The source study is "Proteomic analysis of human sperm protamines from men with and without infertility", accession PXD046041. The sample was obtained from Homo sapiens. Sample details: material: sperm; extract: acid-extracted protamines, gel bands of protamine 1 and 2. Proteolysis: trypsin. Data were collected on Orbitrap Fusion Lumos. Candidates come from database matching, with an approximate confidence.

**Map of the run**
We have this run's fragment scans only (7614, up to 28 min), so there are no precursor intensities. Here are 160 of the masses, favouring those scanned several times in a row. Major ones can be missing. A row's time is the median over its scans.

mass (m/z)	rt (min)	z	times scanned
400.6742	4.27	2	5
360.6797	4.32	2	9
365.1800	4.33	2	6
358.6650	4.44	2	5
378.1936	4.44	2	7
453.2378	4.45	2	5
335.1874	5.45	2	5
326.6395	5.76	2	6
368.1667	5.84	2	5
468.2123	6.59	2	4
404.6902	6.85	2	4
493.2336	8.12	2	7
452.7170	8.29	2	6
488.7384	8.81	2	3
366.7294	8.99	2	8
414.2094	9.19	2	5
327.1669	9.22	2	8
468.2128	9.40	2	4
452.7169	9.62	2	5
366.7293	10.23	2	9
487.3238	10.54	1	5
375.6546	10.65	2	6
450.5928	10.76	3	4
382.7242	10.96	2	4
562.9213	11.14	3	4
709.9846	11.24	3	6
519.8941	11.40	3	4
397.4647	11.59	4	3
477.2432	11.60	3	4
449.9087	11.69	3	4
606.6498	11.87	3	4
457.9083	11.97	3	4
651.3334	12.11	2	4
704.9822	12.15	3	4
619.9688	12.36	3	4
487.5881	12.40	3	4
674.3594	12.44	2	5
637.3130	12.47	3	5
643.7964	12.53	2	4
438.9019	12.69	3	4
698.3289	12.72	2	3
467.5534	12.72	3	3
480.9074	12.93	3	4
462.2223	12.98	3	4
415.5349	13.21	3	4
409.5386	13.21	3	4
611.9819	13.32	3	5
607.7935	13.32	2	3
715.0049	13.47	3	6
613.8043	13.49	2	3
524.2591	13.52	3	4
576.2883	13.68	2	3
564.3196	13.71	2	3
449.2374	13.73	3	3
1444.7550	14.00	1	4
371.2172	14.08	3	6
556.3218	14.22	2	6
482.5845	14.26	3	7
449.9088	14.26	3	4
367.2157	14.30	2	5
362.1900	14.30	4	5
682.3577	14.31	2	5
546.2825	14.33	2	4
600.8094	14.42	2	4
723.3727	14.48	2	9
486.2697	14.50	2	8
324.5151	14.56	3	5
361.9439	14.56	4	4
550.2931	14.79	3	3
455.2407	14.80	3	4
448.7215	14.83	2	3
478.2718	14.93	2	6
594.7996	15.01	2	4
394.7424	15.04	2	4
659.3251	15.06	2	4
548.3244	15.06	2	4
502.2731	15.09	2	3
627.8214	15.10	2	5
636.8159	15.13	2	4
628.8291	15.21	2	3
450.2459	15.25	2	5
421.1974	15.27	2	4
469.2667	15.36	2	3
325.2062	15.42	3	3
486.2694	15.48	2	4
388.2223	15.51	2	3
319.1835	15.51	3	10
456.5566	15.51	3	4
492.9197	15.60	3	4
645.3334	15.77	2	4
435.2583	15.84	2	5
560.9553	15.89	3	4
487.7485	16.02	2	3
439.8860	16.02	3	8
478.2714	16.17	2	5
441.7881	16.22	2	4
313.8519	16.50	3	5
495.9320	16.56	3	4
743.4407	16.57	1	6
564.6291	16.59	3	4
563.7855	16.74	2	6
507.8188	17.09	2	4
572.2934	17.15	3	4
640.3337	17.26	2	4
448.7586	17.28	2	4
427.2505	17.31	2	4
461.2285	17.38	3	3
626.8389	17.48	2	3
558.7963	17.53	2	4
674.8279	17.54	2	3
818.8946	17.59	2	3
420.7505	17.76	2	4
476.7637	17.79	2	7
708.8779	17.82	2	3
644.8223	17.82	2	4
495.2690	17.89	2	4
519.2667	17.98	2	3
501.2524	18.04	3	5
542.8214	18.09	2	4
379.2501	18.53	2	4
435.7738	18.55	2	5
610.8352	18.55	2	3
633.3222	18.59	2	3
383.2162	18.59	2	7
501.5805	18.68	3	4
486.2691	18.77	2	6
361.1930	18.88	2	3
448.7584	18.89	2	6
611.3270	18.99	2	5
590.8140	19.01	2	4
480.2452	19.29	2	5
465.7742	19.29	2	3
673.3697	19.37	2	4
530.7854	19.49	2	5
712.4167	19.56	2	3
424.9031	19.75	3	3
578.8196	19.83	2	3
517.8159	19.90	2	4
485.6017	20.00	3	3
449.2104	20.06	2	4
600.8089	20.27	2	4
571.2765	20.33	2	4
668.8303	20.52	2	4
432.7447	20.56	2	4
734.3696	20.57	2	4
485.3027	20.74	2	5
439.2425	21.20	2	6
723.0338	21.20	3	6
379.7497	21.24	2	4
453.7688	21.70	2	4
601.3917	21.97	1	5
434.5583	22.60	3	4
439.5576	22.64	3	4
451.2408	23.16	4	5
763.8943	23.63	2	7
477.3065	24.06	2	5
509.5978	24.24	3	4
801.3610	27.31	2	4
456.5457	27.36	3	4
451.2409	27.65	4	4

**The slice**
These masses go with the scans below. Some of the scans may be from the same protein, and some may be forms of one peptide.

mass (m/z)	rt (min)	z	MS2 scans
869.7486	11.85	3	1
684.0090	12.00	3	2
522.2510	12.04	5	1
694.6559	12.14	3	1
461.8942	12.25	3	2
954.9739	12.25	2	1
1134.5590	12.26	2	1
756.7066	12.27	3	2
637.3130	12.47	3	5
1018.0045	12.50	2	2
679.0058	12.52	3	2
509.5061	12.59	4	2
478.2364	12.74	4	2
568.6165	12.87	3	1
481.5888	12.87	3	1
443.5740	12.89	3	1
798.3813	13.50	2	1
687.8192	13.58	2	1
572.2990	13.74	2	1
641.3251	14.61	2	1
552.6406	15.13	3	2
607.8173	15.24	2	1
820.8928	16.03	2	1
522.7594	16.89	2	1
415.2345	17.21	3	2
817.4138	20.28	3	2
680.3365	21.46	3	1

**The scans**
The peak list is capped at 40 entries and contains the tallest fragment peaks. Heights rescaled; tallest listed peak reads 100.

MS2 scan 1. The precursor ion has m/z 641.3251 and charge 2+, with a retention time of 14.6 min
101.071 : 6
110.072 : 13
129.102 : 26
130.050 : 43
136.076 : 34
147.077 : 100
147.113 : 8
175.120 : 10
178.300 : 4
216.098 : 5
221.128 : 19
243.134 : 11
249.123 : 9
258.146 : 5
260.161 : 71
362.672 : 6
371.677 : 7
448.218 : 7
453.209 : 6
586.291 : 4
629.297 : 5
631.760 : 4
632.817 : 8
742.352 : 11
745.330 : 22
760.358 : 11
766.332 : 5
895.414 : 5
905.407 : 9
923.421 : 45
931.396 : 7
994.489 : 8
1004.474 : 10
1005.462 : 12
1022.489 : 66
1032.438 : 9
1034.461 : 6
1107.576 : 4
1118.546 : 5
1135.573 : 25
Top candidate: KQGGSQSSYVLQ
Certainty: 0.90
Also possible: none close
From: Semenogelin-1 (SEMG1, P04279)
Ion assignments:
- 147.08: y1
- 260.16: y2
- 586.29: b6
- 760.36: b8
- 923.42: b9
- 1022.49: b10
- 1135.57: b11
- 130.05: y1-NH3
- 243.13: y2-NH3
- 742.35: b8-H2O
- 371.68: b8-H2O^2
- 905.41: b9-H2O
- 453.21: b9-H2O^2
- 1004.47: b10-H2O
- 1005.46: b10-NH3
- 1118.55: b11-NH3
- 994.49: a10
- 1107.58: a11
- 632.82: parent-NH3^2
- 216.10: int SQ
- 101.07: Imm-Q
- 136.08: Imm-Y

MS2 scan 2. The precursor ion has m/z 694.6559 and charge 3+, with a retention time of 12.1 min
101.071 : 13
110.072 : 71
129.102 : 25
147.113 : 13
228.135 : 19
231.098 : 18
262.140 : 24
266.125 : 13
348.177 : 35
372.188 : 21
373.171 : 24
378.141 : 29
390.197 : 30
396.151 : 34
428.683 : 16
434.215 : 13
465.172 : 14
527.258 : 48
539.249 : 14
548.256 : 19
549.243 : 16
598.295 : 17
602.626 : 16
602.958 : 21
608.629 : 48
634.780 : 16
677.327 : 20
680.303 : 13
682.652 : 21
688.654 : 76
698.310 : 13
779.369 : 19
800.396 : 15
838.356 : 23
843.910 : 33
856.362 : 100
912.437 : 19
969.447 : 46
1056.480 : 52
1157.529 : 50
Top candidate: not identified

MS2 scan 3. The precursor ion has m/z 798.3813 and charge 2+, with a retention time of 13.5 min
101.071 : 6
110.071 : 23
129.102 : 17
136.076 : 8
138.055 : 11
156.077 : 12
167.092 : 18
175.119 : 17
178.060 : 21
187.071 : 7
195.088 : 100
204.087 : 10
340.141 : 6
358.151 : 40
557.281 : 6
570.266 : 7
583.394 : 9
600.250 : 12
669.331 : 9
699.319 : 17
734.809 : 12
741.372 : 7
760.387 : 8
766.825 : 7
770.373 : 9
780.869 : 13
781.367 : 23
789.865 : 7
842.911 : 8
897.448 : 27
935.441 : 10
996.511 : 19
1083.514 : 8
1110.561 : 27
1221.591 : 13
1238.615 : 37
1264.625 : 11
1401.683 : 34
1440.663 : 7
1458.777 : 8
Top candidate: GHYQNVVEVREEH
Certainty: 0.99
Also possible: none close
From: Semenogelin-1 (SEMG1, P04279)
Ion assignments:
- 156.08: y1
- 570.27: y4
- 669.33: y5
- 897.45: y7
- 996.51: y8
- 1110.56: y9
- 1238.62: y10
- 1401.68: y11
- 195.09: b2
- 358.15: b3
- 600.25: b5
- 699.32: b6
- 1440.66: b12
- 1221.59: y10-NH3
- 340.14: b3-H2O
- 781.37: b7-NH3
- 167.09: a2
- 789.87: parent-NH3^2
- 101.07: Imm-Q
- 110.07: Imm-H
- 136.08: Imm-Y

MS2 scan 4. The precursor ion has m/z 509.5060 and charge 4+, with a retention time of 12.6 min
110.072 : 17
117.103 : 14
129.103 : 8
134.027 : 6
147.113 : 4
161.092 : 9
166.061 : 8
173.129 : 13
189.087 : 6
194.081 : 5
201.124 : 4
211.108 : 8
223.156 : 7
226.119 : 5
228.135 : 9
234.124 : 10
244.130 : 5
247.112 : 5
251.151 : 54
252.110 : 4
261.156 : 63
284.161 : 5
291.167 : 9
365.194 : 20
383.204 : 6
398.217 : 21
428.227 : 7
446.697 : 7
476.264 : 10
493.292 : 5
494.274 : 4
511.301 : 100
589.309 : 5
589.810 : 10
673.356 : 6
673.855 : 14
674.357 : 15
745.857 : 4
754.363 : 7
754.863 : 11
Top candidate: VQTSLC(+57.02)PAHQDKLQ(+0.98)HGSK
Certainty: 0.35
Also possible: VQTSLC(+57.02)PAHQ(+0.98)DKLQHGSK, 0.35
From: Semenogelin-1 (SEMG1, P04279), if the peptide is right
Ion assignments for the first candidate:
- 147.11: y1
- 291.17: y3
- 428.23: y4
- 228.14: b2
- 129.10: y1-H2O
- 211.11: b2-NH3
- 110.07: Imm-H

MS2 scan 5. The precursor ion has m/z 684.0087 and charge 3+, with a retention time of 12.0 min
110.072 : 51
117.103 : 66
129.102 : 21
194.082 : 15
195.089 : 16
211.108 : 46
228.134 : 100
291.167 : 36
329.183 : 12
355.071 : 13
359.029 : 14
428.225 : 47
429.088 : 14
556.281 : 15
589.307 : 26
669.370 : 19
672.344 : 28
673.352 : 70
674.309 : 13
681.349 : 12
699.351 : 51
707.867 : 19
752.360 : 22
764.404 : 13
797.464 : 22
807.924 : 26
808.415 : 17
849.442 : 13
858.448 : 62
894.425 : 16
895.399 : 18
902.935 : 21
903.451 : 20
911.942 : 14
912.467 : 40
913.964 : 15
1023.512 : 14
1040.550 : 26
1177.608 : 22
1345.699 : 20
Top candidate: unknown

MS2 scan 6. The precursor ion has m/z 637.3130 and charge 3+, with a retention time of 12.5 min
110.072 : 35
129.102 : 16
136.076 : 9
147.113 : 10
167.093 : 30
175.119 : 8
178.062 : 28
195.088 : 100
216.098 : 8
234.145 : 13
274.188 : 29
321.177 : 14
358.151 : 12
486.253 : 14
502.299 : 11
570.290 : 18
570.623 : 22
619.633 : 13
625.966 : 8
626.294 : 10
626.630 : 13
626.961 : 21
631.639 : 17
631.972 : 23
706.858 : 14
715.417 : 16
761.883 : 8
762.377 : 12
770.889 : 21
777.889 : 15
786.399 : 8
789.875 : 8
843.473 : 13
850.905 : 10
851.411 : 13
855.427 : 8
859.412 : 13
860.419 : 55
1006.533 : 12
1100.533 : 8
Top candidate: NSHQN(+0.98)KGHYQNVVEVR
Certainty: 0.40
Also possible: NSHQ(+0.98)NKGHYQNVVEVR, 0.40
From: Semenogelin-1 (SEMG1, P04279)
Ion assignments for the first candidate:
- 175.12: y1
- 274.19: y2
- 502.30: y4
- 715.42: y6
- 843.47: y7
- 1006.53: y8
- 786.40: y13^2
- 570.29: y14^3
- 777.89: y13-NH3^2
- 859.41: b15-H2O^2
- 631.64: parent-NH3^3
- 358.15: int GHY
- 110.07: Imm-H
- 136.08: Imm-Y
- 570.62: y14^3 M+1
- 631.97: parent-NH3^3 M+1

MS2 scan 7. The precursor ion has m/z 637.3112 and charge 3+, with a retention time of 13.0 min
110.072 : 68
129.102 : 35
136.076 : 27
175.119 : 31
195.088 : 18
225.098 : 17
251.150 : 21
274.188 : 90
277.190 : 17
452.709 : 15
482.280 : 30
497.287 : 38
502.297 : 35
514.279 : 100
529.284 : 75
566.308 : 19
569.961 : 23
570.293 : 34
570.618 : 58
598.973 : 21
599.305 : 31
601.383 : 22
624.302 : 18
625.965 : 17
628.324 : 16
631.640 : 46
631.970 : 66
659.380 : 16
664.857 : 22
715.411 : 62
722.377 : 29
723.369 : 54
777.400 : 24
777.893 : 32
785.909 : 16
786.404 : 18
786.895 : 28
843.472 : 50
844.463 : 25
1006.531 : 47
Top candidate: NSHQN(+0.98)KGHYQNVVEVR
Certainty: 0.75
Also possible: N(+0.98)SHQNKGHYQNVVEVR, 0.15; NSHQ(+0.98)NKGHYQNVVEVR, 0.10
From: Semenogelin-1 (SEMG1, P04279)
Ion assignments for the first candidate:
- 175.12: y1
- 274.19: y2
- 502.30: y4
- 715.41: y6
- 843.47: y7
- 1006.53: y8
- 664.86: y11^2
- 722.38: y12^2
- 786.40: y13^2
- 570.29: y14^3
- 452.71: b8^2
- 777.40: y13-H2O^2
- 777.89: y13-NH3^2
- 225.10: b4-H2O^2
- 631.64: parent-NH3^3
- 195.09: int GH
- 110.07: Imm-H
- 136.08: Imm-Y
- 631.97: parent-NH3^3 M+1

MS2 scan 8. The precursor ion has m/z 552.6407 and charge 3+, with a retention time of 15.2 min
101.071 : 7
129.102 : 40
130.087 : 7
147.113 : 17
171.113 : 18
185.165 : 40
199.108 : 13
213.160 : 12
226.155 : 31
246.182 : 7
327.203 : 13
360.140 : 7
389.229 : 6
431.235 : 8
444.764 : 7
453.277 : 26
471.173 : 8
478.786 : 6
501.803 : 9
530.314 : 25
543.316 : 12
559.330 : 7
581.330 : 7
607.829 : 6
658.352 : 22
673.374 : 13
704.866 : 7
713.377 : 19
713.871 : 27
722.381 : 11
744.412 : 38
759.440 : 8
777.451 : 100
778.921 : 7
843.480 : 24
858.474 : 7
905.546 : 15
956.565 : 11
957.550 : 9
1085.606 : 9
Top candidate: VLQTEELVANKQQR
Certainty: 0.99
Also possible: none close
From: Semenogelin-1 (SEMG1, P04279)
Ion assignments:
- 431.24: y3
- 559.33: y4
- 673.37: y5
- 744.41: y6
- 843.48: y7
- 956.57: y8
- 478.79: y8^2
- 1085.61: y9
- 607.83: y10^2
- 658.35: y11^2
- 722.38: y12^2
- 778.92: y13^2
- 213.16: b2
- 713.38: y12-H2O^2
- 713.87: y12-NH3^2
- 185.17: a2
- 171.11: int VA
- 360.14: int TEE
- 101.07: Imm-Q

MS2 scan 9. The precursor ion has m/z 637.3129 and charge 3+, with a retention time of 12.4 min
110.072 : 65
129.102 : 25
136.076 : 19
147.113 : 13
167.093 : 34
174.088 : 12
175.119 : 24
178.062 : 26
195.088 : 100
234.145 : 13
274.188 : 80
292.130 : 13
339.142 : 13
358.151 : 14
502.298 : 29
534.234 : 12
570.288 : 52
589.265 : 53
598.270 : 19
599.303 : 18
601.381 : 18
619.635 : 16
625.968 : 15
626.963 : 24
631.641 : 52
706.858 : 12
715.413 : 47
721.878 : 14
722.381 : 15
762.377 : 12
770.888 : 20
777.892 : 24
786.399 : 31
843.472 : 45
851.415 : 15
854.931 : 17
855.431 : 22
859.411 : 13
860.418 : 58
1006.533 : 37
Top candidate: NSHQ(+0.98)NKGHYQNVVEVR
Certainty: 0.75
Also possible: NSHQN(+0.98)KGHYQNVVEVR, 0.25
From: Semenogelin-1 (SEMG1, P04279)
Ion assignments for the first candidate:
- 175.12: y1
- 274.19: y2
- 502.30: y4
- 715.41: y6
- 843.47: y7
- 1006.53: y8
- 721.88: y12^2
- 786.40: y13^2
- 854.93: y14^2
- 570.29: y14^3
- 599.30: y15^3
- 339.14: b3
- 534.23: b9^2
- 598.27: b10^2
- 777.89: y13-NH3^2
- 589.27: b10-H2O^2
- 859.41: b15-H2O^2
- 174.09: a2
- 631.64: parent-NH3^3
- 167.09: int GH-CO
- 195.09: int GH
- 292.13: int YQ
- 358.15: int GHY
- 110.07: Imm-H
- 136.08: Imm-Y
- 722.38: y12^2 M+1
- 855.43: y14^2 M+1

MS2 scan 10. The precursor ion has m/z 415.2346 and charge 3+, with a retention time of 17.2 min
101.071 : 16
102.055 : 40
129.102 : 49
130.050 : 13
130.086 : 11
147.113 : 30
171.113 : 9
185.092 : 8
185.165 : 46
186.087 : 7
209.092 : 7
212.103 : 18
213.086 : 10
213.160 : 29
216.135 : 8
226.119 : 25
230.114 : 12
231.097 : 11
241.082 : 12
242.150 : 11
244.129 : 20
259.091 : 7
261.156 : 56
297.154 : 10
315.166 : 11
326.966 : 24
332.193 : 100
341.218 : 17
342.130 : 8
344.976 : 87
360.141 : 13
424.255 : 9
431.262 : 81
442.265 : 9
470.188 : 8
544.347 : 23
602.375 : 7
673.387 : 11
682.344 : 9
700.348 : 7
Relative to scan 8, the neutral mass is about 412.22 Da lighter. The peaks in common include scan 8's b2. Shifted by that mass: that scan's y4 to 147.11 (y1 here), y5 to 261.16 (y2 here), y6 to 332.19 (y3 here), y7 to 431.26 (y4 here), y8 to 544.35 (y5 here).
Top candidate: VLQTEELVANK
Certainty: 0.99
Also possible: none close
From: Semenogelin-1 (SEMG1, P04279)
Ion assignments:
- 147.11: y1
- 261.16: y2
- 332.19: y3
- 431.26: y4
- 216.14: y4^2
- 544.35: y5
- 673.39: y6
- 213.16: b2
- 341.22: b3
- 442.27: b4
- 700.35: b6
- 129.10: y1-H2O
- 130.09: y1-NH3
- 244.13: y2-NH3
- 315.17: y3-NH3
- 424.26: b4-H2O
- 682.34: b6-H2O
- 185.17: a2
- 171.11: int VA
- 186.09: int AN
- 212.10: int QT-H2O
- 213.09: int TE-H2O
- 230.11: int QT
- 231.10: int TE
- 241.08: int EE-H2O
- 242.15: int LQ
- 259.09: int EE
- 342.13: int TEE-H2O
- 360.14: int TEE
- 101.07: Imm-Q
- 102.06: Imm-E

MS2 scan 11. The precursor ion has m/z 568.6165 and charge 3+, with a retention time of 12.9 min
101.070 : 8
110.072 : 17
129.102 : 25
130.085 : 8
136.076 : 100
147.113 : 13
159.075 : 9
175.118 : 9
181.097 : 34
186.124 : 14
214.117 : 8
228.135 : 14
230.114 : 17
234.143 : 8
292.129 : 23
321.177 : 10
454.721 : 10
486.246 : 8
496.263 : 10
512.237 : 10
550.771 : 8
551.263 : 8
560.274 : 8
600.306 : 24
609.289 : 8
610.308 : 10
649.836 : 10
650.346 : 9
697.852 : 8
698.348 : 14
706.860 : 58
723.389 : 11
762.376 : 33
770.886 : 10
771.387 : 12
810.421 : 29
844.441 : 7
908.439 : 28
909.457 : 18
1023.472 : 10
Top candidate: YQNVVEVREEHSSK
Certainty: 0.99
Also possible: none close
From: Semenogelin-1 (SEMG1, P04279)
Ion assignments:
- 147.11: y1
- 234.14: y2
- 321.18: y3
- 486.25: y8^2
- 550.77: y9^2
- 600.31: y10^2
- 649.84: y11^2
- 706.86: y12^2
- 770.89: y13^2
- 292.13: b2
- 129.10: y1-H2O
- 130.09: y1-NH3
- 697.85: y12-H2O^2
- 698.35: y12-NH3^2
- 762.38: y13-NH3^2
- 186.12: int NV-CO
- 214.12: int NV
- 101.07: Imm-Q
- 110.07: Imm-H
- 136.08: Imm-Y
- 771.39: y13^2 M+1

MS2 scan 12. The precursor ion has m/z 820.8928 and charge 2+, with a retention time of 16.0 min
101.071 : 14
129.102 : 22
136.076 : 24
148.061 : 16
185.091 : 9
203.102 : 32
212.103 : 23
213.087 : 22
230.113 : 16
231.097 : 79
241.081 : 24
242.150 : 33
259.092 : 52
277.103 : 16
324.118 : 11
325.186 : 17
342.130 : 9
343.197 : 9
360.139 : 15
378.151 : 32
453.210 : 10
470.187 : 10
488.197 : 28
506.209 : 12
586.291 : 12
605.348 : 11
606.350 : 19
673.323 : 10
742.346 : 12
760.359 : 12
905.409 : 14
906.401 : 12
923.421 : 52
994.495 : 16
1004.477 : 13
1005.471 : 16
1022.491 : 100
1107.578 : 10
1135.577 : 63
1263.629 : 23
Compared with scan 1, the neutral mass is about 359.14 Da heavier. Recurring here: that scan's b6, b8, b9, b10 and b11. Moved by the same mass: that scan's y1 to 506.21 (y4 here).
Top candidate: KQGGSQSSYVLQTEE
Certainty: 0.99
Also possible: none close
From: Semenogelin-1 (SEMG1, P04279)
Ion assignments:
- 148.06: y1
- 277.10: y2
- 378.15: y3
- 506.21: y4
- 586.29: b6
- 673.32: b7
- 760.36: b8
- 923.42: b9
- 1022.49: b10
- 1135.58: b11
- 1263.63: b12
- 259.09: y2-H2O
- 360.14: y3-H2O
- 488.20: y4-H2O
- 742.35: b8-H2O
- 905.41: b9-H2O
- 906.40: b9-NH3
- 453.21: b9-H2O^2
- 1004.48: b10-H2O
- 1005.47: b10-NH3
- 994.50: a10
- 1107.58: a11
- 203.10: int TE-CO
- 212.10: int QT-H2O
- 213.09: int TE-H2O
- 230.11: int QT
- 231.10: int TE
- 242.15: int LQ
- 325.19: int LQT-H2O
- 343.20: int LQT
- 101.07: Imm-Q
- 136.08: Imm-Y

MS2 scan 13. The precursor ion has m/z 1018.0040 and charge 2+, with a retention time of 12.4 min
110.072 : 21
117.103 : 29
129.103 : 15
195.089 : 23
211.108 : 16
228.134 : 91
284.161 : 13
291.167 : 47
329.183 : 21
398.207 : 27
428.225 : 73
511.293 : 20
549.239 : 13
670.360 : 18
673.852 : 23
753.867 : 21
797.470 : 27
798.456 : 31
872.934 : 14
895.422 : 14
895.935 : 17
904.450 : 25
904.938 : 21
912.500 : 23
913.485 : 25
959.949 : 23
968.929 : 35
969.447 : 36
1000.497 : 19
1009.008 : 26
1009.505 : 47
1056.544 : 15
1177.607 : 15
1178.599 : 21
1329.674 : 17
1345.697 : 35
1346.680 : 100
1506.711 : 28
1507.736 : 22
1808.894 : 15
Top candidate: VQTSLC(+57.02)PAHQDKLQ(+0.98)HGSK
Certainty: 0.75
Also possible: VQTSLC(+57.02)PAHQ(+0.98)DKLQHGSK, 0.15
From: Semenogelin-1 (SEMG1, P04279)
Ion assignments for the first candidate:
- 291.17: y3
- 428.23: y4
- 670.36: y6
- 798.46: y7
- 913.49: y8
- 1178.60: y10
- 1346.68: y12
- 673.85: y12^2
- 1506.71: y13
- 753.87: y13^2
- 904.45: y16^2
- 228.13: b2
- 329.18: b3
- 872.93: b15^2
- 129.10: y1-H2O
- 1329.67: y12-NH3
- 895.42: y16-H2O^2
- 895.94: y16-NH3^2
- 959.95: y17-NH3^2
- 211.11: b2-NH3
- 398.21: b4-H2O
- 511.29: b5-H2O
- 1009.01: parent-H2O^2
- 1009.51: parent-NH3^2
- 195.09: int HG
- 110.07: Imm-H

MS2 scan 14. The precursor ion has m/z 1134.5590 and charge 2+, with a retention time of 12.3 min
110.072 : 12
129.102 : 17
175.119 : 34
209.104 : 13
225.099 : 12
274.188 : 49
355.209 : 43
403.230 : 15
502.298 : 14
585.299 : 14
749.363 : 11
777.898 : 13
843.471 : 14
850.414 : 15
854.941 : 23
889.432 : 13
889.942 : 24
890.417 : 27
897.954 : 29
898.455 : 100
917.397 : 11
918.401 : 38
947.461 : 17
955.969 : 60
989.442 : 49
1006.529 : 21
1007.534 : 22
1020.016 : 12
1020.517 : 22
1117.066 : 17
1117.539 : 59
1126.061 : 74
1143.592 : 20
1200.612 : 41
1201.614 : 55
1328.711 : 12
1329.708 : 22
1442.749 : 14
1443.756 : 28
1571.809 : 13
Top candidate: ETKNSHQ(+0.98)NKGHYQNVVEVR
Certainty: 0.70
Also possible: ETKN(+0.98)SHQNKGHYQNVVEVR, 0.20
From: Semenogelin-1 (SEMG1, P04279)
Ion assignments for the first candidate:
- 175.12: y1
- 274.19: y2
- 403.23: y3
- 502.30: y4
- 843.47: y7
- 1006.53: y8
- 1143.59: y9
- 1200.61: y10
- 1328.71: y11
- 1442.75: y12
- 225.10: int SH
- 110.07: Imm-H
- 1007.53: y8 M+1
- 1201.61: y10 M+1

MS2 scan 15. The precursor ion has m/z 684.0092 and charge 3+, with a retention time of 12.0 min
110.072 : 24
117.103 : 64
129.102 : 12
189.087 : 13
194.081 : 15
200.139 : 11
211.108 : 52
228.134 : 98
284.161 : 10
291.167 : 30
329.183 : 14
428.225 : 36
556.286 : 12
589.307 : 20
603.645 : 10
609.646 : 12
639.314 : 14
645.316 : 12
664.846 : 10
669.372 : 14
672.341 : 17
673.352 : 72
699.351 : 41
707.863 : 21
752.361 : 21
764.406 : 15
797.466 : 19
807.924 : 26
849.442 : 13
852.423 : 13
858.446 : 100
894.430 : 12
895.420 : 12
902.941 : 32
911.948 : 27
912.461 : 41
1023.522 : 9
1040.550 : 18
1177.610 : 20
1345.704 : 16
Top candidate: no confident match

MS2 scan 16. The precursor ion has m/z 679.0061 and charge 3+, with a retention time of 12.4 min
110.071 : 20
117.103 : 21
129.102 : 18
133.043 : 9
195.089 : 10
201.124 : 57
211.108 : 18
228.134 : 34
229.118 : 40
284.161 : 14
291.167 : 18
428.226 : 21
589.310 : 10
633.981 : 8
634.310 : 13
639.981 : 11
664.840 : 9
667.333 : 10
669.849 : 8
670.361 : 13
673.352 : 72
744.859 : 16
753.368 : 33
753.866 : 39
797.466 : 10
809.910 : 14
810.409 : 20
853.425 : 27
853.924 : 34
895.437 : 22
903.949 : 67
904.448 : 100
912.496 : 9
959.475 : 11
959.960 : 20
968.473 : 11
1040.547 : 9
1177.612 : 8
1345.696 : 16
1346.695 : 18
Top candidate: VQ(+0.98)TSLC(+57.02)PAHQDKLQHGSK
Certainty: 0.90
Also possible: none close
From: Semenogelin-1 (SEMG1, P04279)
Ion assignments:
- 291.17: y3
- 428.23: y4
- 797.47: y7
- 912.50: y8
- 1040.55: y9
- 1177.61: y10
- 589.31: y10^2
- 1345.70: y12
- 673.35: y12^2
- 753.37: y13^2
- 809.91: y14^2
- 853.43: y15^2
- 903.95: y16^2
- 968.47: y17^2
- 229.12: b2
- 129.10: y1-H2O
- 664.84: y12-NH3^2
- 744.86: y13-NH3^2
- 895.44: y16-NH3^2
- 959.48: y17-H2O^2
- 959.96: y17-NH3^2
- 211.11: b2-H2O
- 201.12: a2
- 195.09: int HG
- 110.07: Imm-H
- 133.04: Imm-C(cam)
- 753.87: y13^2 M+1
- 810.41: y14^2 M+1
- 853.92: y15^2 M+1
- 904.45: y16^2 M+1
- 1346.70: y12 M+1

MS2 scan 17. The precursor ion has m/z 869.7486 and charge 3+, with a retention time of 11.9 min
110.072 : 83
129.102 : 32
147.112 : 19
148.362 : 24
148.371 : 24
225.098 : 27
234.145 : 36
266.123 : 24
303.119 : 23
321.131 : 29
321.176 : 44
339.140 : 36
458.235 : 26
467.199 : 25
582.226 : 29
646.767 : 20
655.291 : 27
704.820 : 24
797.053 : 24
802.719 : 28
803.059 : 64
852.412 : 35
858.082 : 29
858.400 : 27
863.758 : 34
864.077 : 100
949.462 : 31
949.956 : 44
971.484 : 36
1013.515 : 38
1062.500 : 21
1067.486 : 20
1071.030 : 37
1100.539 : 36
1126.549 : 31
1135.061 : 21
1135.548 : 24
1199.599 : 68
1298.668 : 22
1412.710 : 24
Compared with scan 11, this peptide measures about 903.40 Da heavier. Recurring here: that scan's y1, y2 and y3.
Top candidate: NSHQN(+0.98)KGHYQNVVEVREEHSSK
Certainty: 0.98
Also possible: none close
From: Semenogelin-1 (SEMG1, P04279)
Ion assignments:
- 147.11: y1
- 234.15: y2
- 321.18: y3
- 458.24: y4
- 971.48: y8
- 1100.54: y9
- 1199.60: y10
- 1298.67: y11
- 1412.71: y12
- 852.41: y14^2
- 949.46: y16^2
- 1013.52: y17^2
- 1071.03: y18^2
- 1135.06: y19^2
- 802.72: y20^3
- 339.14: b3
- 467.20: b4
- 582.23: b5
- 1067.49: b9
- 655.29: b11^2
- 704.82: b12^2
- 129.10: y1-H2O
- 1062.50: y18-NH3^2
- 1126.55: y19-NH3^2
- 321.13: b3-H2O
- 225.10: b4-H2O^2
- 646.77: b11-NH3^2
- 863.76: parent-H2O^3
- 864.08: parent-NH3^3
- 266.12: int HQ
- 110.07: Imm-H
- 803.06: y20^3 M+1
- 949.96: y16^2 M+1

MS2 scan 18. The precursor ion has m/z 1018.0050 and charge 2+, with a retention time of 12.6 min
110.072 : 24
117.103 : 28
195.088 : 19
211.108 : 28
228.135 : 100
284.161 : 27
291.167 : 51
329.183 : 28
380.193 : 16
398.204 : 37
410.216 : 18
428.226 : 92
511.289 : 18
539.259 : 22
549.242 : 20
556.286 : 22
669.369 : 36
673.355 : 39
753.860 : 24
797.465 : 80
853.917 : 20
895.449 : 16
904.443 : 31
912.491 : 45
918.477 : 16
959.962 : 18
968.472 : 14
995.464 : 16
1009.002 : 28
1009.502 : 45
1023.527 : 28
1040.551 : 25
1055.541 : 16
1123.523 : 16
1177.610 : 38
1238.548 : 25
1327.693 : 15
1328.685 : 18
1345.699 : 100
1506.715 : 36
Top candidate: unidentified

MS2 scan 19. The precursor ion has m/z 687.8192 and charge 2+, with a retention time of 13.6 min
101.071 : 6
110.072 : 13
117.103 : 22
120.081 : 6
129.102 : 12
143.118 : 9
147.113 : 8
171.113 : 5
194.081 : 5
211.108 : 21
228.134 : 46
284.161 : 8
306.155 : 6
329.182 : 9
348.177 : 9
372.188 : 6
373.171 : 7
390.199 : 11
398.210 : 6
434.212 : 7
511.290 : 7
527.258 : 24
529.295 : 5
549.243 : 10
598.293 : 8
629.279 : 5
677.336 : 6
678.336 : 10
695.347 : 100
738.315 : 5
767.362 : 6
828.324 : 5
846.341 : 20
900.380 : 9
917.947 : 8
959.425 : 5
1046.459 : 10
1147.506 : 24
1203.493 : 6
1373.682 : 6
Top candidate: VQTSLC(+47.98)PAHQDK
Certainty: 0.90
Also possible: none close
From: Semenogelin-1 (SEMG1, P04279)
Ion assignments:
- 147.11: y1
- 390.20: y3
- 527.26: y4
- 598.29: y5
- 695.35: y6
- 348.18: y6^2
- 846.34: y7
- 959.43: y8
- 1046.46: y9
- 1147.51: y10
- 228.13: b2
- 329.18: b3
- 529.30: b5
- 129.10: y1-H2O
- 372.19: y3-H2O
- 373.17: y3-NH3
- 677.34: y6-H2O
- 828.32: y7-H2O
- 629.28: y11-H2O^2
- 211.11: b2-NH3
- 511.29: b5-H2O
- 306.16: int PAH
- 434.21: int PAHQ
- 549.24: int PAHQD
- 101.07: Imm-Q
- 110.07: Imm-H

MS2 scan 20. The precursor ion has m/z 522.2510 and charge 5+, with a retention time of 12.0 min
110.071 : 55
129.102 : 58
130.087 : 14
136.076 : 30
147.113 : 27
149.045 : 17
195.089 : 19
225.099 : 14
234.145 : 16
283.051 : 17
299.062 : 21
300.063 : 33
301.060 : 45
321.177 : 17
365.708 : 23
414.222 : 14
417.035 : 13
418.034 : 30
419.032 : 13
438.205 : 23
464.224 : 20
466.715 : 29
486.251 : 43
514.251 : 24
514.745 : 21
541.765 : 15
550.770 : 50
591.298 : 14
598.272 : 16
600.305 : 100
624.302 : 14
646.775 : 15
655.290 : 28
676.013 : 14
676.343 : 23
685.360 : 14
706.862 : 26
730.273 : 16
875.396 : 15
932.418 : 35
Top candidate: N(+0.98)SHQNKGHYQNVVEVREEHSSK
Certainty: 0.35
Also possible: NSHQN(+0.98)KGHYQNVVEVREEHSSK, 0.20; NSHQ(+0.98)NKGHYQNVVEVREEHSSK, 0.15; NSHQNKGHYQ(+0.98)NVVEVREEHSSK, 0.15
From: Semenogelin-1 (SEMG1, P04279)
Ion assignments for the first candidate:
- 147.11: y1
- 234.15: y2
- 321.18: y3
- 486.25: y8^2
- 550.77: y9^2
- 600.31: y10^2
- 706.86: y12^2
- 676.01: y17^3
- 598.27: b10^2
- 655.29: b11^2
- 129.10: y1-H2O
- 130.09: y1-NH3
- 541.77: y9-H2O^2
- 591.30: y10-H2O^2
- 646.78: b11-NH3^2
- 195.09: int GH
- 225.10: int SH
- 110.07: Imm-H
- 136.08: Imm-Y
- 676.34: y17^3 M+1

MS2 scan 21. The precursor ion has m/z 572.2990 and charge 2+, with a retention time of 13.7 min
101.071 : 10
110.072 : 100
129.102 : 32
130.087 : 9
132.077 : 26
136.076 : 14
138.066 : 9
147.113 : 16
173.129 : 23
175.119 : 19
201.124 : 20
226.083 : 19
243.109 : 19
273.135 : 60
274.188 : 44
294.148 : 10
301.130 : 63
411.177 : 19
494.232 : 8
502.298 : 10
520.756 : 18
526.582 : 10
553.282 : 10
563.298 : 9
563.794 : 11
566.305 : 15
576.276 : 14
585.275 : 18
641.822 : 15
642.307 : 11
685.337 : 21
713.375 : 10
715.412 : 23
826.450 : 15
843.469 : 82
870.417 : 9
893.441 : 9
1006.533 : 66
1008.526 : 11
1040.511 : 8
Top candidate: HYQNVVEVR
Certainty: 0.99
Also possible: none close
From: Semenogelin-1 (SEMG1, P04279)
Ion assignments:
- 175.12: y1
- 274.19: y2
- 502.30: y4
- 715.41: y6
- 843.47: y7
- 1006.53: y8
- 301.13: b2
- 642.31: b5
- 870.42: b7
- 826.45: y7-NH3
- 411.18: b3-H2O
- 273.14: a2
- 563.30: parent-H2O^2
- 563.79: parent-NH3^2
- 243.11: int QN
- 101.07: Imm-Q
- 110.07: Imm-H
- 136.08: Imm-Y

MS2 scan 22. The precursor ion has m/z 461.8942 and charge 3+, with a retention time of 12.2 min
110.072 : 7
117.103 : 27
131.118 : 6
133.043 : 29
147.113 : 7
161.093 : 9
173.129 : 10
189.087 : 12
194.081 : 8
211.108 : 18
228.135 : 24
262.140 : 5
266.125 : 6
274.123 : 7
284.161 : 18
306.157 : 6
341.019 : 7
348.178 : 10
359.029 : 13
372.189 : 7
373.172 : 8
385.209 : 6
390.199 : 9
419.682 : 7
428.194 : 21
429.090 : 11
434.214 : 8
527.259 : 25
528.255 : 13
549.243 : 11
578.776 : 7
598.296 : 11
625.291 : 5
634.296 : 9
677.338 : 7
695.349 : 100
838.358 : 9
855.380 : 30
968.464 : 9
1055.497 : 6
Against scan 19, this peptide measures about 9.04 Da heavier. Shared peaks include scan 19's b2, y1, y3, y4, y5, y6 and y6^2. Shifted by that mass: scan 19's y7 to 855.38, y8 to 968.46, y9 to 1055.50.
Top candidate: VQTSLC(+57.02)PAHQDK
Certainty: 0.99
Also possible: none close
From: Semenogelin-1 (SEMG1, P04279)
Ion assignments:
- 147.11: y1
- 262.14: y2
- 390.20: y3
- 527.26: y4
- 598.30: y5
- 695.35: y6
- 348.18: y6^2
- 855.38: y7
- 428.19: y7^2
- 968.46: y8
- 1055.50: y9
- 528.26: y9^2
- 578.78: y10^2
- 228.14: b2
- 372.19: y3-H2O
- 373.17: y3-NH3
- 677.34: y6-H2O
- 838.36: y7-NH3
- 419.68: y7-NH3^2
- 634.30: y11-NH3^2
- 211.11: b2-NH3
- 161.09: int TS-CO
- 189.09: int TS
- 266.13: int HQ
- 274.12: int LC(+57.02)
- 306.16: int PAH
- 434.21: int PAHQ
- 549.24: int PAHQD
- 110.07: Imm-H
- 133.04: Imm-C(cam)

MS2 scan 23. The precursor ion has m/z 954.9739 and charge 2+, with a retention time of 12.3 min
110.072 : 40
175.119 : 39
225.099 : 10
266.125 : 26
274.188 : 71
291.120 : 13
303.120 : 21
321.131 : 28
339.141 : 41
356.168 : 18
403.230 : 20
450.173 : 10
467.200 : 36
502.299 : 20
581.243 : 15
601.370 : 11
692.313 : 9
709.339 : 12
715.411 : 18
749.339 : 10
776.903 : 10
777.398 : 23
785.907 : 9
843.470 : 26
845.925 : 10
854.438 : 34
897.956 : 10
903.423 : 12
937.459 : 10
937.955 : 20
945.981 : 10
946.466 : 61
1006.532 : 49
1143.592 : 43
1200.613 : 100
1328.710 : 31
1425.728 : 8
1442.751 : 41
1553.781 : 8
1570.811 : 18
Relative to scan 21, the neutral mass is about 765.35 Da heavier. Shared peaks include scan 21's y1, y2, y4, y6, y7 and y8.
Top candidate: NSHQNKGHYQNVVEVR
Certainty: 0.99
Also possible: none close
From: Semenogelin-1 (SEMG1, P04279)
Ion assignments:
- 175.12: y1
- 274.19: y2
- 403.23: y3
- 502.30: y4
- 601.37: y5
- 715.41: y6
- 843.47: y7
- 1006.53: y8
- 1143.59: y9
- 1200.61: y10
- 1328.71: y11
- 1442.75: y12
- 1570.81: y13
- 785.91: y13^2
- 854.44: y14^2
- 897.96: y15^2
- 339.14: b3
- 467.20: b4
- 581.24: b5
- 709.34: b6
- 903.42: b8
- 1425.73: y12-NH3
- 1553.78: y13-NH3
- 776.90: y13-H2O^2
- 777.40: y13-NH3^2
- 845.93: y14-NH3^2
- 321.13: b3-H2O
- 450.17: b4-NH3
- 692.31: b6-NH3
- 749.34: b7-NH3
- 946.47: parent-NH3^2
- 225.10: int SH
- 266.13: int HQ
- 110.07: Imm-H

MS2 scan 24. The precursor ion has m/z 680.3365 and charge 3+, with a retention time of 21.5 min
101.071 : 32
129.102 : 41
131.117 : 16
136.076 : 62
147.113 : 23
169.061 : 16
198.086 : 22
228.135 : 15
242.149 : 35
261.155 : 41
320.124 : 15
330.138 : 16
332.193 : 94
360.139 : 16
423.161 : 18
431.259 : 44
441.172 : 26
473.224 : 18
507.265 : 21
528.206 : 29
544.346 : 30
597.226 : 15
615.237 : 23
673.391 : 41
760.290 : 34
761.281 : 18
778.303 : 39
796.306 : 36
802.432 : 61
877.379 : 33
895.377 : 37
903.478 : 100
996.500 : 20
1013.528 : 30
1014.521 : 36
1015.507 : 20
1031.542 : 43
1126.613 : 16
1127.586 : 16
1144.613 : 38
Against scan 10, the neutral mass is about 795.31 Da heavier. Shared peaks include scan 10's y1, y2, y3, y4, y5 and y6.
Top candidate: Q(+0.98)GGSQSSYVLQTEELVANK
Certainty: 0.65
Also possible: QGGSQ(+0.98)SSYVLQTEELVANK, 0.30
From: Semenogelin-1 (SEMG1, P04279)
Ion assignments for the first candidate:
- 147.11: y1
- 261.16: y2
- 332.19: y3
- 431.26: y4
- 544.35: y5
- 673.39: y6
- 802.43: y7
- 903.48: y8
- 1031.54: y9
- 1144.61: y10
- 796.31: b8
- 895.38: b9
- 129.10: y1-H2O
- 1013.53: y9-H2O
- 1014.52: y9-NH3
- 507.27: y9-H2O^2
- 1126.61: y10-H2O
- 1127.59: y10-NH3
- 169.06: b2-H2O
- 441.17: b5-H2O
- 528.21: b6-H2O
- 615.24: b7-H2O
- 778.30: b8-H2O
- 877.38: b9-H2O
- 242.15: int LQ
- 330.14: int GGSQ
- 360.14: int TEE
- 473.22: int TEEL
- 101.07: Imm-Q
- 136.08: Imm-Y

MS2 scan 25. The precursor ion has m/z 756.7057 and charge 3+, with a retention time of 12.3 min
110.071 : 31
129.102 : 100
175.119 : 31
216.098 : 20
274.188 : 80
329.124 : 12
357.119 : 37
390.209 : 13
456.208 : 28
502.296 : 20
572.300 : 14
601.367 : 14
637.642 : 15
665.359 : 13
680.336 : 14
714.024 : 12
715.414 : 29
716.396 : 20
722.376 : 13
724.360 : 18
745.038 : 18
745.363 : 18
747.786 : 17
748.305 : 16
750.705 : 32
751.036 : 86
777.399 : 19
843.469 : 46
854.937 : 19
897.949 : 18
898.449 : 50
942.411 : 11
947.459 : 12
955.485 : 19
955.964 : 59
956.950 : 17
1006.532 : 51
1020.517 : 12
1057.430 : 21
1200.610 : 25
Compared with scan 23, the neutral mass is about 359.16 Da heavier. Recurring here: scan 23's y1, y2, y4, y5, y6, y7, y8 and y10.
Top candidate: ETKNSHQN(+0.98)KGHYQNVVEVR
Certainty: 0.70
Also possible: ETKNSHQ(+0.98)NKGHYQNVVEVR, 0.15
From: Semenogelin-1 (SEMG1, P04279)
Ion assignments for the first candidate:
- 175.12: y1
- 274.19: y2
- 502.30: y4
- 601.37: y5
- 715.41: y6
- 843.47: y7
- 1006.53: y8
- 572.30: y9^2
- 1200.61: y10
- 722.38: y12^2
- 854.94: y14^2
- 898.45: y15^2
- 777.40: y13-H2O^2
- 456.21: b4-NH3
- 750.71: parent-H2O^3
- 751.04: parent-NH3^3
- 110.07: Imm-H

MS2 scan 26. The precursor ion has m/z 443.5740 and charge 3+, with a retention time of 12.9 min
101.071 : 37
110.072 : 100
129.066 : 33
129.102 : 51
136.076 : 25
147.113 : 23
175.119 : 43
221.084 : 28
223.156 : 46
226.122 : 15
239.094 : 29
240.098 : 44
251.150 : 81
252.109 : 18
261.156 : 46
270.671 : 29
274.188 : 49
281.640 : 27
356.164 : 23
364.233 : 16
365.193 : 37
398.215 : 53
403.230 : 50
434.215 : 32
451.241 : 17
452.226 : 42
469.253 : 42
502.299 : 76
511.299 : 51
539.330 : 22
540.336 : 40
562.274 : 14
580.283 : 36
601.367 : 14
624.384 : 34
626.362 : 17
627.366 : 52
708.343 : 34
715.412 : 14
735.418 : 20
Compared with scan 21, this peptide measures about 185.12 Da heavier. Shared peaks include scan 21's y1, y2, y4 and y6.
Top candidate: KGHYQNVVEVR
Certainty: 0.98
Also possible: none close
From: Semenogelin-1 (SEMG1, P04279)
Ion assignments:
- 175.12: y1
- 274.19: y2
- 403.23: y3
- 502.30: y4
- 601.37: y5
- 715.41: y6
- 356.16: b6-NH3^2
- 101.07: Imm-Q
- 110.07: Imm-H
- 136.08: Imm-Y

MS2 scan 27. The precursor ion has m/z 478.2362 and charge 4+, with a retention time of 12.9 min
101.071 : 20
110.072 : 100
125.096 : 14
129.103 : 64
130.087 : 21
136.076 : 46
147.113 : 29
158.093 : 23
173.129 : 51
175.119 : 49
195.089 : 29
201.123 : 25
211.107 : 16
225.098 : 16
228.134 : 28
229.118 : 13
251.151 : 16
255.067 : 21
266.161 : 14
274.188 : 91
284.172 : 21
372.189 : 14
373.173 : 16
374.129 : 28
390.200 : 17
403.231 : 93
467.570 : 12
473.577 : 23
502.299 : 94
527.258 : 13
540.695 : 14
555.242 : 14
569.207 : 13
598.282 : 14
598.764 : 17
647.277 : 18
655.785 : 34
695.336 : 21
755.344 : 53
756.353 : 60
Top candidate: N(+0.98)SHQNKGHYQNVVEVR
Certainty: 0.30
Also possible: NSHQN(+0.98)KGHYQNVVEVR, 0.15; NSHQNKGHYQ(+0.98)NVVEVR, 0.15; NSHQ(+0.98)NKGHYQNVVEVR, 0.10
From: Semenogelin-1 (SEMG1, P04279), if the peptide is right
Ion assignments for the first candidate:
- 175.12: y1
- 274.19: y2
- 403.23: y3
- 502.30: y4
- 158.09: y1-NH3
- 101.07: Imm-Q
- 110.07: Imm-H
- 136.08: Imm-Y

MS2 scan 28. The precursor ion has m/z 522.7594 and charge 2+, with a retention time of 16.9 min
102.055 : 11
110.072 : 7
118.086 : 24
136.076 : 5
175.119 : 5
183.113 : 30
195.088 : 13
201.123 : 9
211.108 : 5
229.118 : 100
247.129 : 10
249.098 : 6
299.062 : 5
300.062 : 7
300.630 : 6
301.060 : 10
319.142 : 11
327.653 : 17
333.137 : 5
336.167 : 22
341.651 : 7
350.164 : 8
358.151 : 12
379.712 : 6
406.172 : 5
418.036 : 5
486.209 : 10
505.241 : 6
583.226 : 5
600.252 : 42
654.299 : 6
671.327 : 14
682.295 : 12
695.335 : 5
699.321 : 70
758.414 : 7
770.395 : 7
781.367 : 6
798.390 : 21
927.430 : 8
Against scan 3, the neutral mass is about 551.24 Da lighter. Recurring here: that scan's b2, b3, b5 and b6. Shifted by that mass: scan 3's y5 to 118.09 (y1 here).
Top candidate: GHYQNVVEV
Certainty: 0.99
Also possible: none close
From: Semenogelin-1 (SEMG1, P04279)
Ion assignments:
- 118.09: y1
- 247.13: y2
- 195.09: b2
- 358.15: b3
- 486.21: b4
- 600.25: b5
- 300.63: b5^2
- 699.32: b6
- 350.16: b6^2
- 798.39: b7
- 927.43: b8
- 229.12: y2-H2O
- 583.23: b5-NH3
- 682.30: b6-NH3
- 341.65: b6-NH3^2
- 781.37: b7-NH3
- 671.33: a6
- 770.40: a7
- 406.17: int YQN
- 505.24: int YQNV
- 102.06: Imm-E
- 110.07: Imm-H
- 136.08: Imm-Y

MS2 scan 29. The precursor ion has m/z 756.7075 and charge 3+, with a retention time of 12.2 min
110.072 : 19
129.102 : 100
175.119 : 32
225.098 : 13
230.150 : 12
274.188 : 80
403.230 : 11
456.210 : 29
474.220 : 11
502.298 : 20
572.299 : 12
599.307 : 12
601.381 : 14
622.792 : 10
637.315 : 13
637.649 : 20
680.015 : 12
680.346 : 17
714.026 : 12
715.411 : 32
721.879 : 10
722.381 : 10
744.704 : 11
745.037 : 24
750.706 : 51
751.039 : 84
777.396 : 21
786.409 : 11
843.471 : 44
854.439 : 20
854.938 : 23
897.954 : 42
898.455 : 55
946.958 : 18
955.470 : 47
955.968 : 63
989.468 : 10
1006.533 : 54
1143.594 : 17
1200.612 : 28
Compared with scan 23, this peptide measures about 359.17 Da heavier. The peaks in common include that scan's y4, y6, y7, y8, y9, y10, y14^2 and y15^2.
Top candidate: ETKN(+0.98)SHQNKGHYQNVVEVR
Certainty: 0.95
Also possible: none close
From: Semenogelin-1 (SEMG1, P04279)
Ion assignments:
- 175.12: y1
- 274.19: y2
- 403.23: y3
- 502.30: y4
- 715.41: y6
- 843.47: y7
- 1006.53: y8
- 1143.59: y9
- 572.30: y9^2
- 1200.61: y10
- 721.88: y12^2
- 854.44: y14^2
- 897.95: y15^2
- 955.47: y16^2
- 637.32: y16^3
- 680.02: y17^3
- 474.22: b4
- 777.40: y13-NH3^2
- 946.96: y16-NH3^2
- 456.21: b4-H2O
- 622.79: b11-H2O^2
- 750.71: parent-H2O^3
- 751.04: parent-NH3^3
- 225.10: int SH
- 230.15: int TK
- 110.07: Imm-H
- 637.65: y16^3 M+1
- 680.35: y17^3 M+1
- 722.38: y12^2 M+1
- 854.94: y14^2 M+1
- 898.46: y15^2 M+1
- 955.97: y16^2 M+1

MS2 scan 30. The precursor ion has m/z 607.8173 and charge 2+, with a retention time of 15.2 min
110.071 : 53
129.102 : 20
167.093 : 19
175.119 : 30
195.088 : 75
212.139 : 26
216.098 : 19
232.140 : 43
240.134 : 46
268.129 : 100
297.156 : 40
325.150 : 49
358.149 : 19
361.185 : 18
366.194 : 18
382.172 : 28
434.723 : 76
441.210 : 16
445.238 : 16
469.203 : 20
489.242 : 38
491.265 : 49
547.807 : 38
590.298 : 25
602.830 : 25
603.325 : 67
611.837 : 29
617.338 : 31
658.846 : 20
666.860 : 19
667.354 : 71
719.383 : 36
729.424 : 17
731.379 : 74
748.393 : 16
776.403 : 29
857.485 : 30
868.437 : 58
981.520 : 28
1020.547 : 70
Top candidate: GHYQNVVE(+14.02)VR
Certainty: 0.35
Also possible: none close
From: Semenogelin-1 (SEMG1, P04279), if the peptide is right
Ion assignments:
- 175.12: y1
- 729.42: y6
- 857.49: y7
- 1020.55: y8
- 195.09: b2
- 358.15: b3
- 167.09: a2
- 110.07: Imm-H

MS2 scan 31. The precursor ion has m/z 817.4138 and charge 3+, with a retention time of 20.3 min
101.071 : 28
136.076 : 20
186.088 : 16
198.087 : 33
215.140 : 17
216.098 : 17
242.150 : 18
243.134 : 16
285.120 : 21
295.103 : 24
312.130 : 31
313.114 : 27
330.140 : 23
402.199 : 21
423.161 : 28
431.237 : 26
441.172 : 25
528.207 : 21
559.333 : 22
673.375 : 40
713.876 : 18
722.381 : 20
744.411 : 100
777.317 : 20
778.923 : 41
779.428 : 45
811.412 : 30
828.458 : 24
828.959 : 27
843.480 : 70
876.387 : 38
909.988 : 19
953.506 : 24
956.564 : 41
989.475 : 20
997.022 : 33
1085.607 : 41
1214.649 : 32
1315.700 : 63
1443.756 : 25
Relative to scan 8, the neutral mass is about 794.32 Da heavier. Shared peaks include scan 8's y4, y5, y6, y7, y8, y9, y12^2 and y13^2.
Top candidate: QGGSQSSYVLQTEELVANKQQR
Certainty: 0.99
Also possible: none close
From: Semenogelin-1 (SEMG1, P04279)
Ion assignments:
- 431.24: y3
- 559.33: y4
- 673.38: y5
- 744.41: y6
- 843.48: y7
- 956.56: y8
- 1085.61: y9
- 1214.65: y10
- 1315.70: y11
- 1443.76: y12
- 722.38: y12^2
- 778.92: y13^2
- 828.46: y14^2
- 909.99: y15^2
- 953.51: y16^2
- 997.02: y17^2
- 186.09: b2
- 330.14: b4
- 312.13: b4-H2O
- 313.11: b4-NH3
- 441.17: b5-NH3
- 528.21: b6-NH3
- 777.32: b8-H2O
- 876.39: b9-H2O
- 989.48: b10-H2O
- 101.07: a1
- 811.41: parent-H2O^3
- 198.09: int SQ-H2O
- 215.14: int EL-CO
- 216.10: int SQ
- 242.15: int LQ
- 243.13: int EL
- 136.08: Imm-Y
- 779.43: y13^2 M+1
- 828.96: y14^2 M+1

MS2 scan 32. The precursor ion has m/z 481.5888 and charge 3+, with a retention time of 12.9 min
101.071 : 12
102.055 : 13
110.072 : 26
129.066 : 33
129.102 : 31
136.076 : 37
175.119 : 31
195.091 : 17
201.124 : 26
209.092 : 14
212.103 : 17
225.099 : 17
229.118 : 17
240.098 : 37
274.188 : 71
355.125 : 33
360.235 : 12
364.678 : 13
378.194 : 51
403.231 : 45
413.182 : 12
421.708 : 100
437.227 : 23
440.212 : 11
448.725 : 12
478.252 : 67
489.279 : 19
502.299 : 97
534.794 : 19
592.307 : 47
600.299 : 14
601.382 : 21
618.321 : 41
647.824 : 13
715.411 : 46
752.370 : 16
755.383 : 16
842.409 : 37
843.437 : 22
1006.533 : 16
Compared with scan 26, the neutral mass is about 114.04 Da heavier. The peaks in common include that scan's y1, y2, y3, y4 and y6.
Top candidate: NKGHYQNVVEVR
Certainty: 0.99
Also possible: none close
From: Semenogelin-1 (SEMG1, P04279)
Ion assignments:
- 175.12: y1
- 274.19: y2
- 403.23: y3
- 502.30: y4
- 715.41: y6
- 1006.53: y8
- 437.23: b4
- 364.68: b6^2
- 413.18: b7-NH3^2
- 101.07: Imm-Q
- 102.06: Imm-E
- 110.07: Imm-H
- 136.08: Imm-Y

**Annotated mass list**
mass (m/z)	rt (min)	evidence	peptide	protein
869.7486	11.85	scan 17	NSHQN(+0.98)KGHYQNVVEVREEHSSK	SEMG1
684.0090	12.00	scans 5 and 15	unknown	-
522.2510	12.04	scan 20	N(+0.98)SHQNKGHYQNVVEVREEHSSK (site uncertain)	SEMG1
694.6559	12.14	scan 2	unknown	-
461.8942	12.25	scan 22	VQTSLC(+57.02)PAHQDK	SEMG1
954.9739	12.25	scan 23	NSHQNKGHYQNVVEVR	SEMG1
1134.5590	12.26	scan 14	ETKNSHQ(+0.98)NKGHYQNVVEVR (site uncertain)	SEMG1
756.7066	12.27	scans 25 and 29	ETKN(+0.98)SHQNKGHYQNVVEVR	SEMG1
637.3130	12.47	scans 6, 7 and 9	NSHQ(+0.98)NKGHYQNVVEVR (site uncertain)	SEMG1
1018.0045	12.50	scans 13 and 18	VQTSLC(+57.02)PAHQDKLQ(+0.98)HGSK (site uncertain)	SEMG1
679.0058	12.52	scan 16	VQ(+0.98)TSLC(+57.02)PAHQDKLQHGSK	SEMG1
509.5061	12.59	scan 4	VQTSLC(+57.02)PAHQDKLQ(+0.98)HGSK (only a guess)	SEMG1, if the peptide is right
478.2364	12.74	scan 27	N(+0.98)SHQNKGHYQNVVEVR (only a guess)	SEMG1, if the peptide is right
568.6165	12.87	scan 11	YQNVVEVREEHSSK	SEMG1
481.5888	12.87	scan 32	NKGHYQNVVEVR	SEMG1
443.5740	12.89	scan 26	KGHYQNVVEVR	SEMG1
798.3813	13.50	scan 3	GHYQNVVEVREEH	SEMG1
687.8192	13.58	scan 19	VQTSLC(+47.98)PAHQDK	SEMG1
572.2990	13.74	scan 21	HYQNVVEVR	SEMG1
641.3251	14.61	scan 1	KQGGSQSSYVLQ	SEMG1
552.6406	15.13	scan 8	VLQTEELVANKQQR	SEMG1
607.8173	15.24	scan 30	GHYQNVVE(+14.02)VR (only a guess)	SEMG1, if the peptide is right
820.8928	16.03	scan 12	KQGGSQSSYVLQTEE	SEMG1
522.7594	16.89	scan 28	GHYQNVVEV	SEMG1
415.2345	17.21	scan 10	VLQTEELVANK	SEMG1
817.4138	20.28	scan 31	QGGSQSSYVLQTEELVANKQQR	SEMG1
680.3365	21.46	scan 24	Q(+0.98)GGSQSSYVLQTEELVANK (site uncertain)	SEMG1

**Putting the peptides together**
- Scans 1, 3, 6, 7, 8, 9, 10, 11, 12, 13, 14, 16, 17, 19, 20, 21, 22, 23, 24, 25, 26, 28, 29, 31 and 32: 17 peptides of Semenogelin-1 (SEMG1, P04279). These scans cover residues 186-251 of its 462 residues. Scans 4, 27 and 30 may belong here too.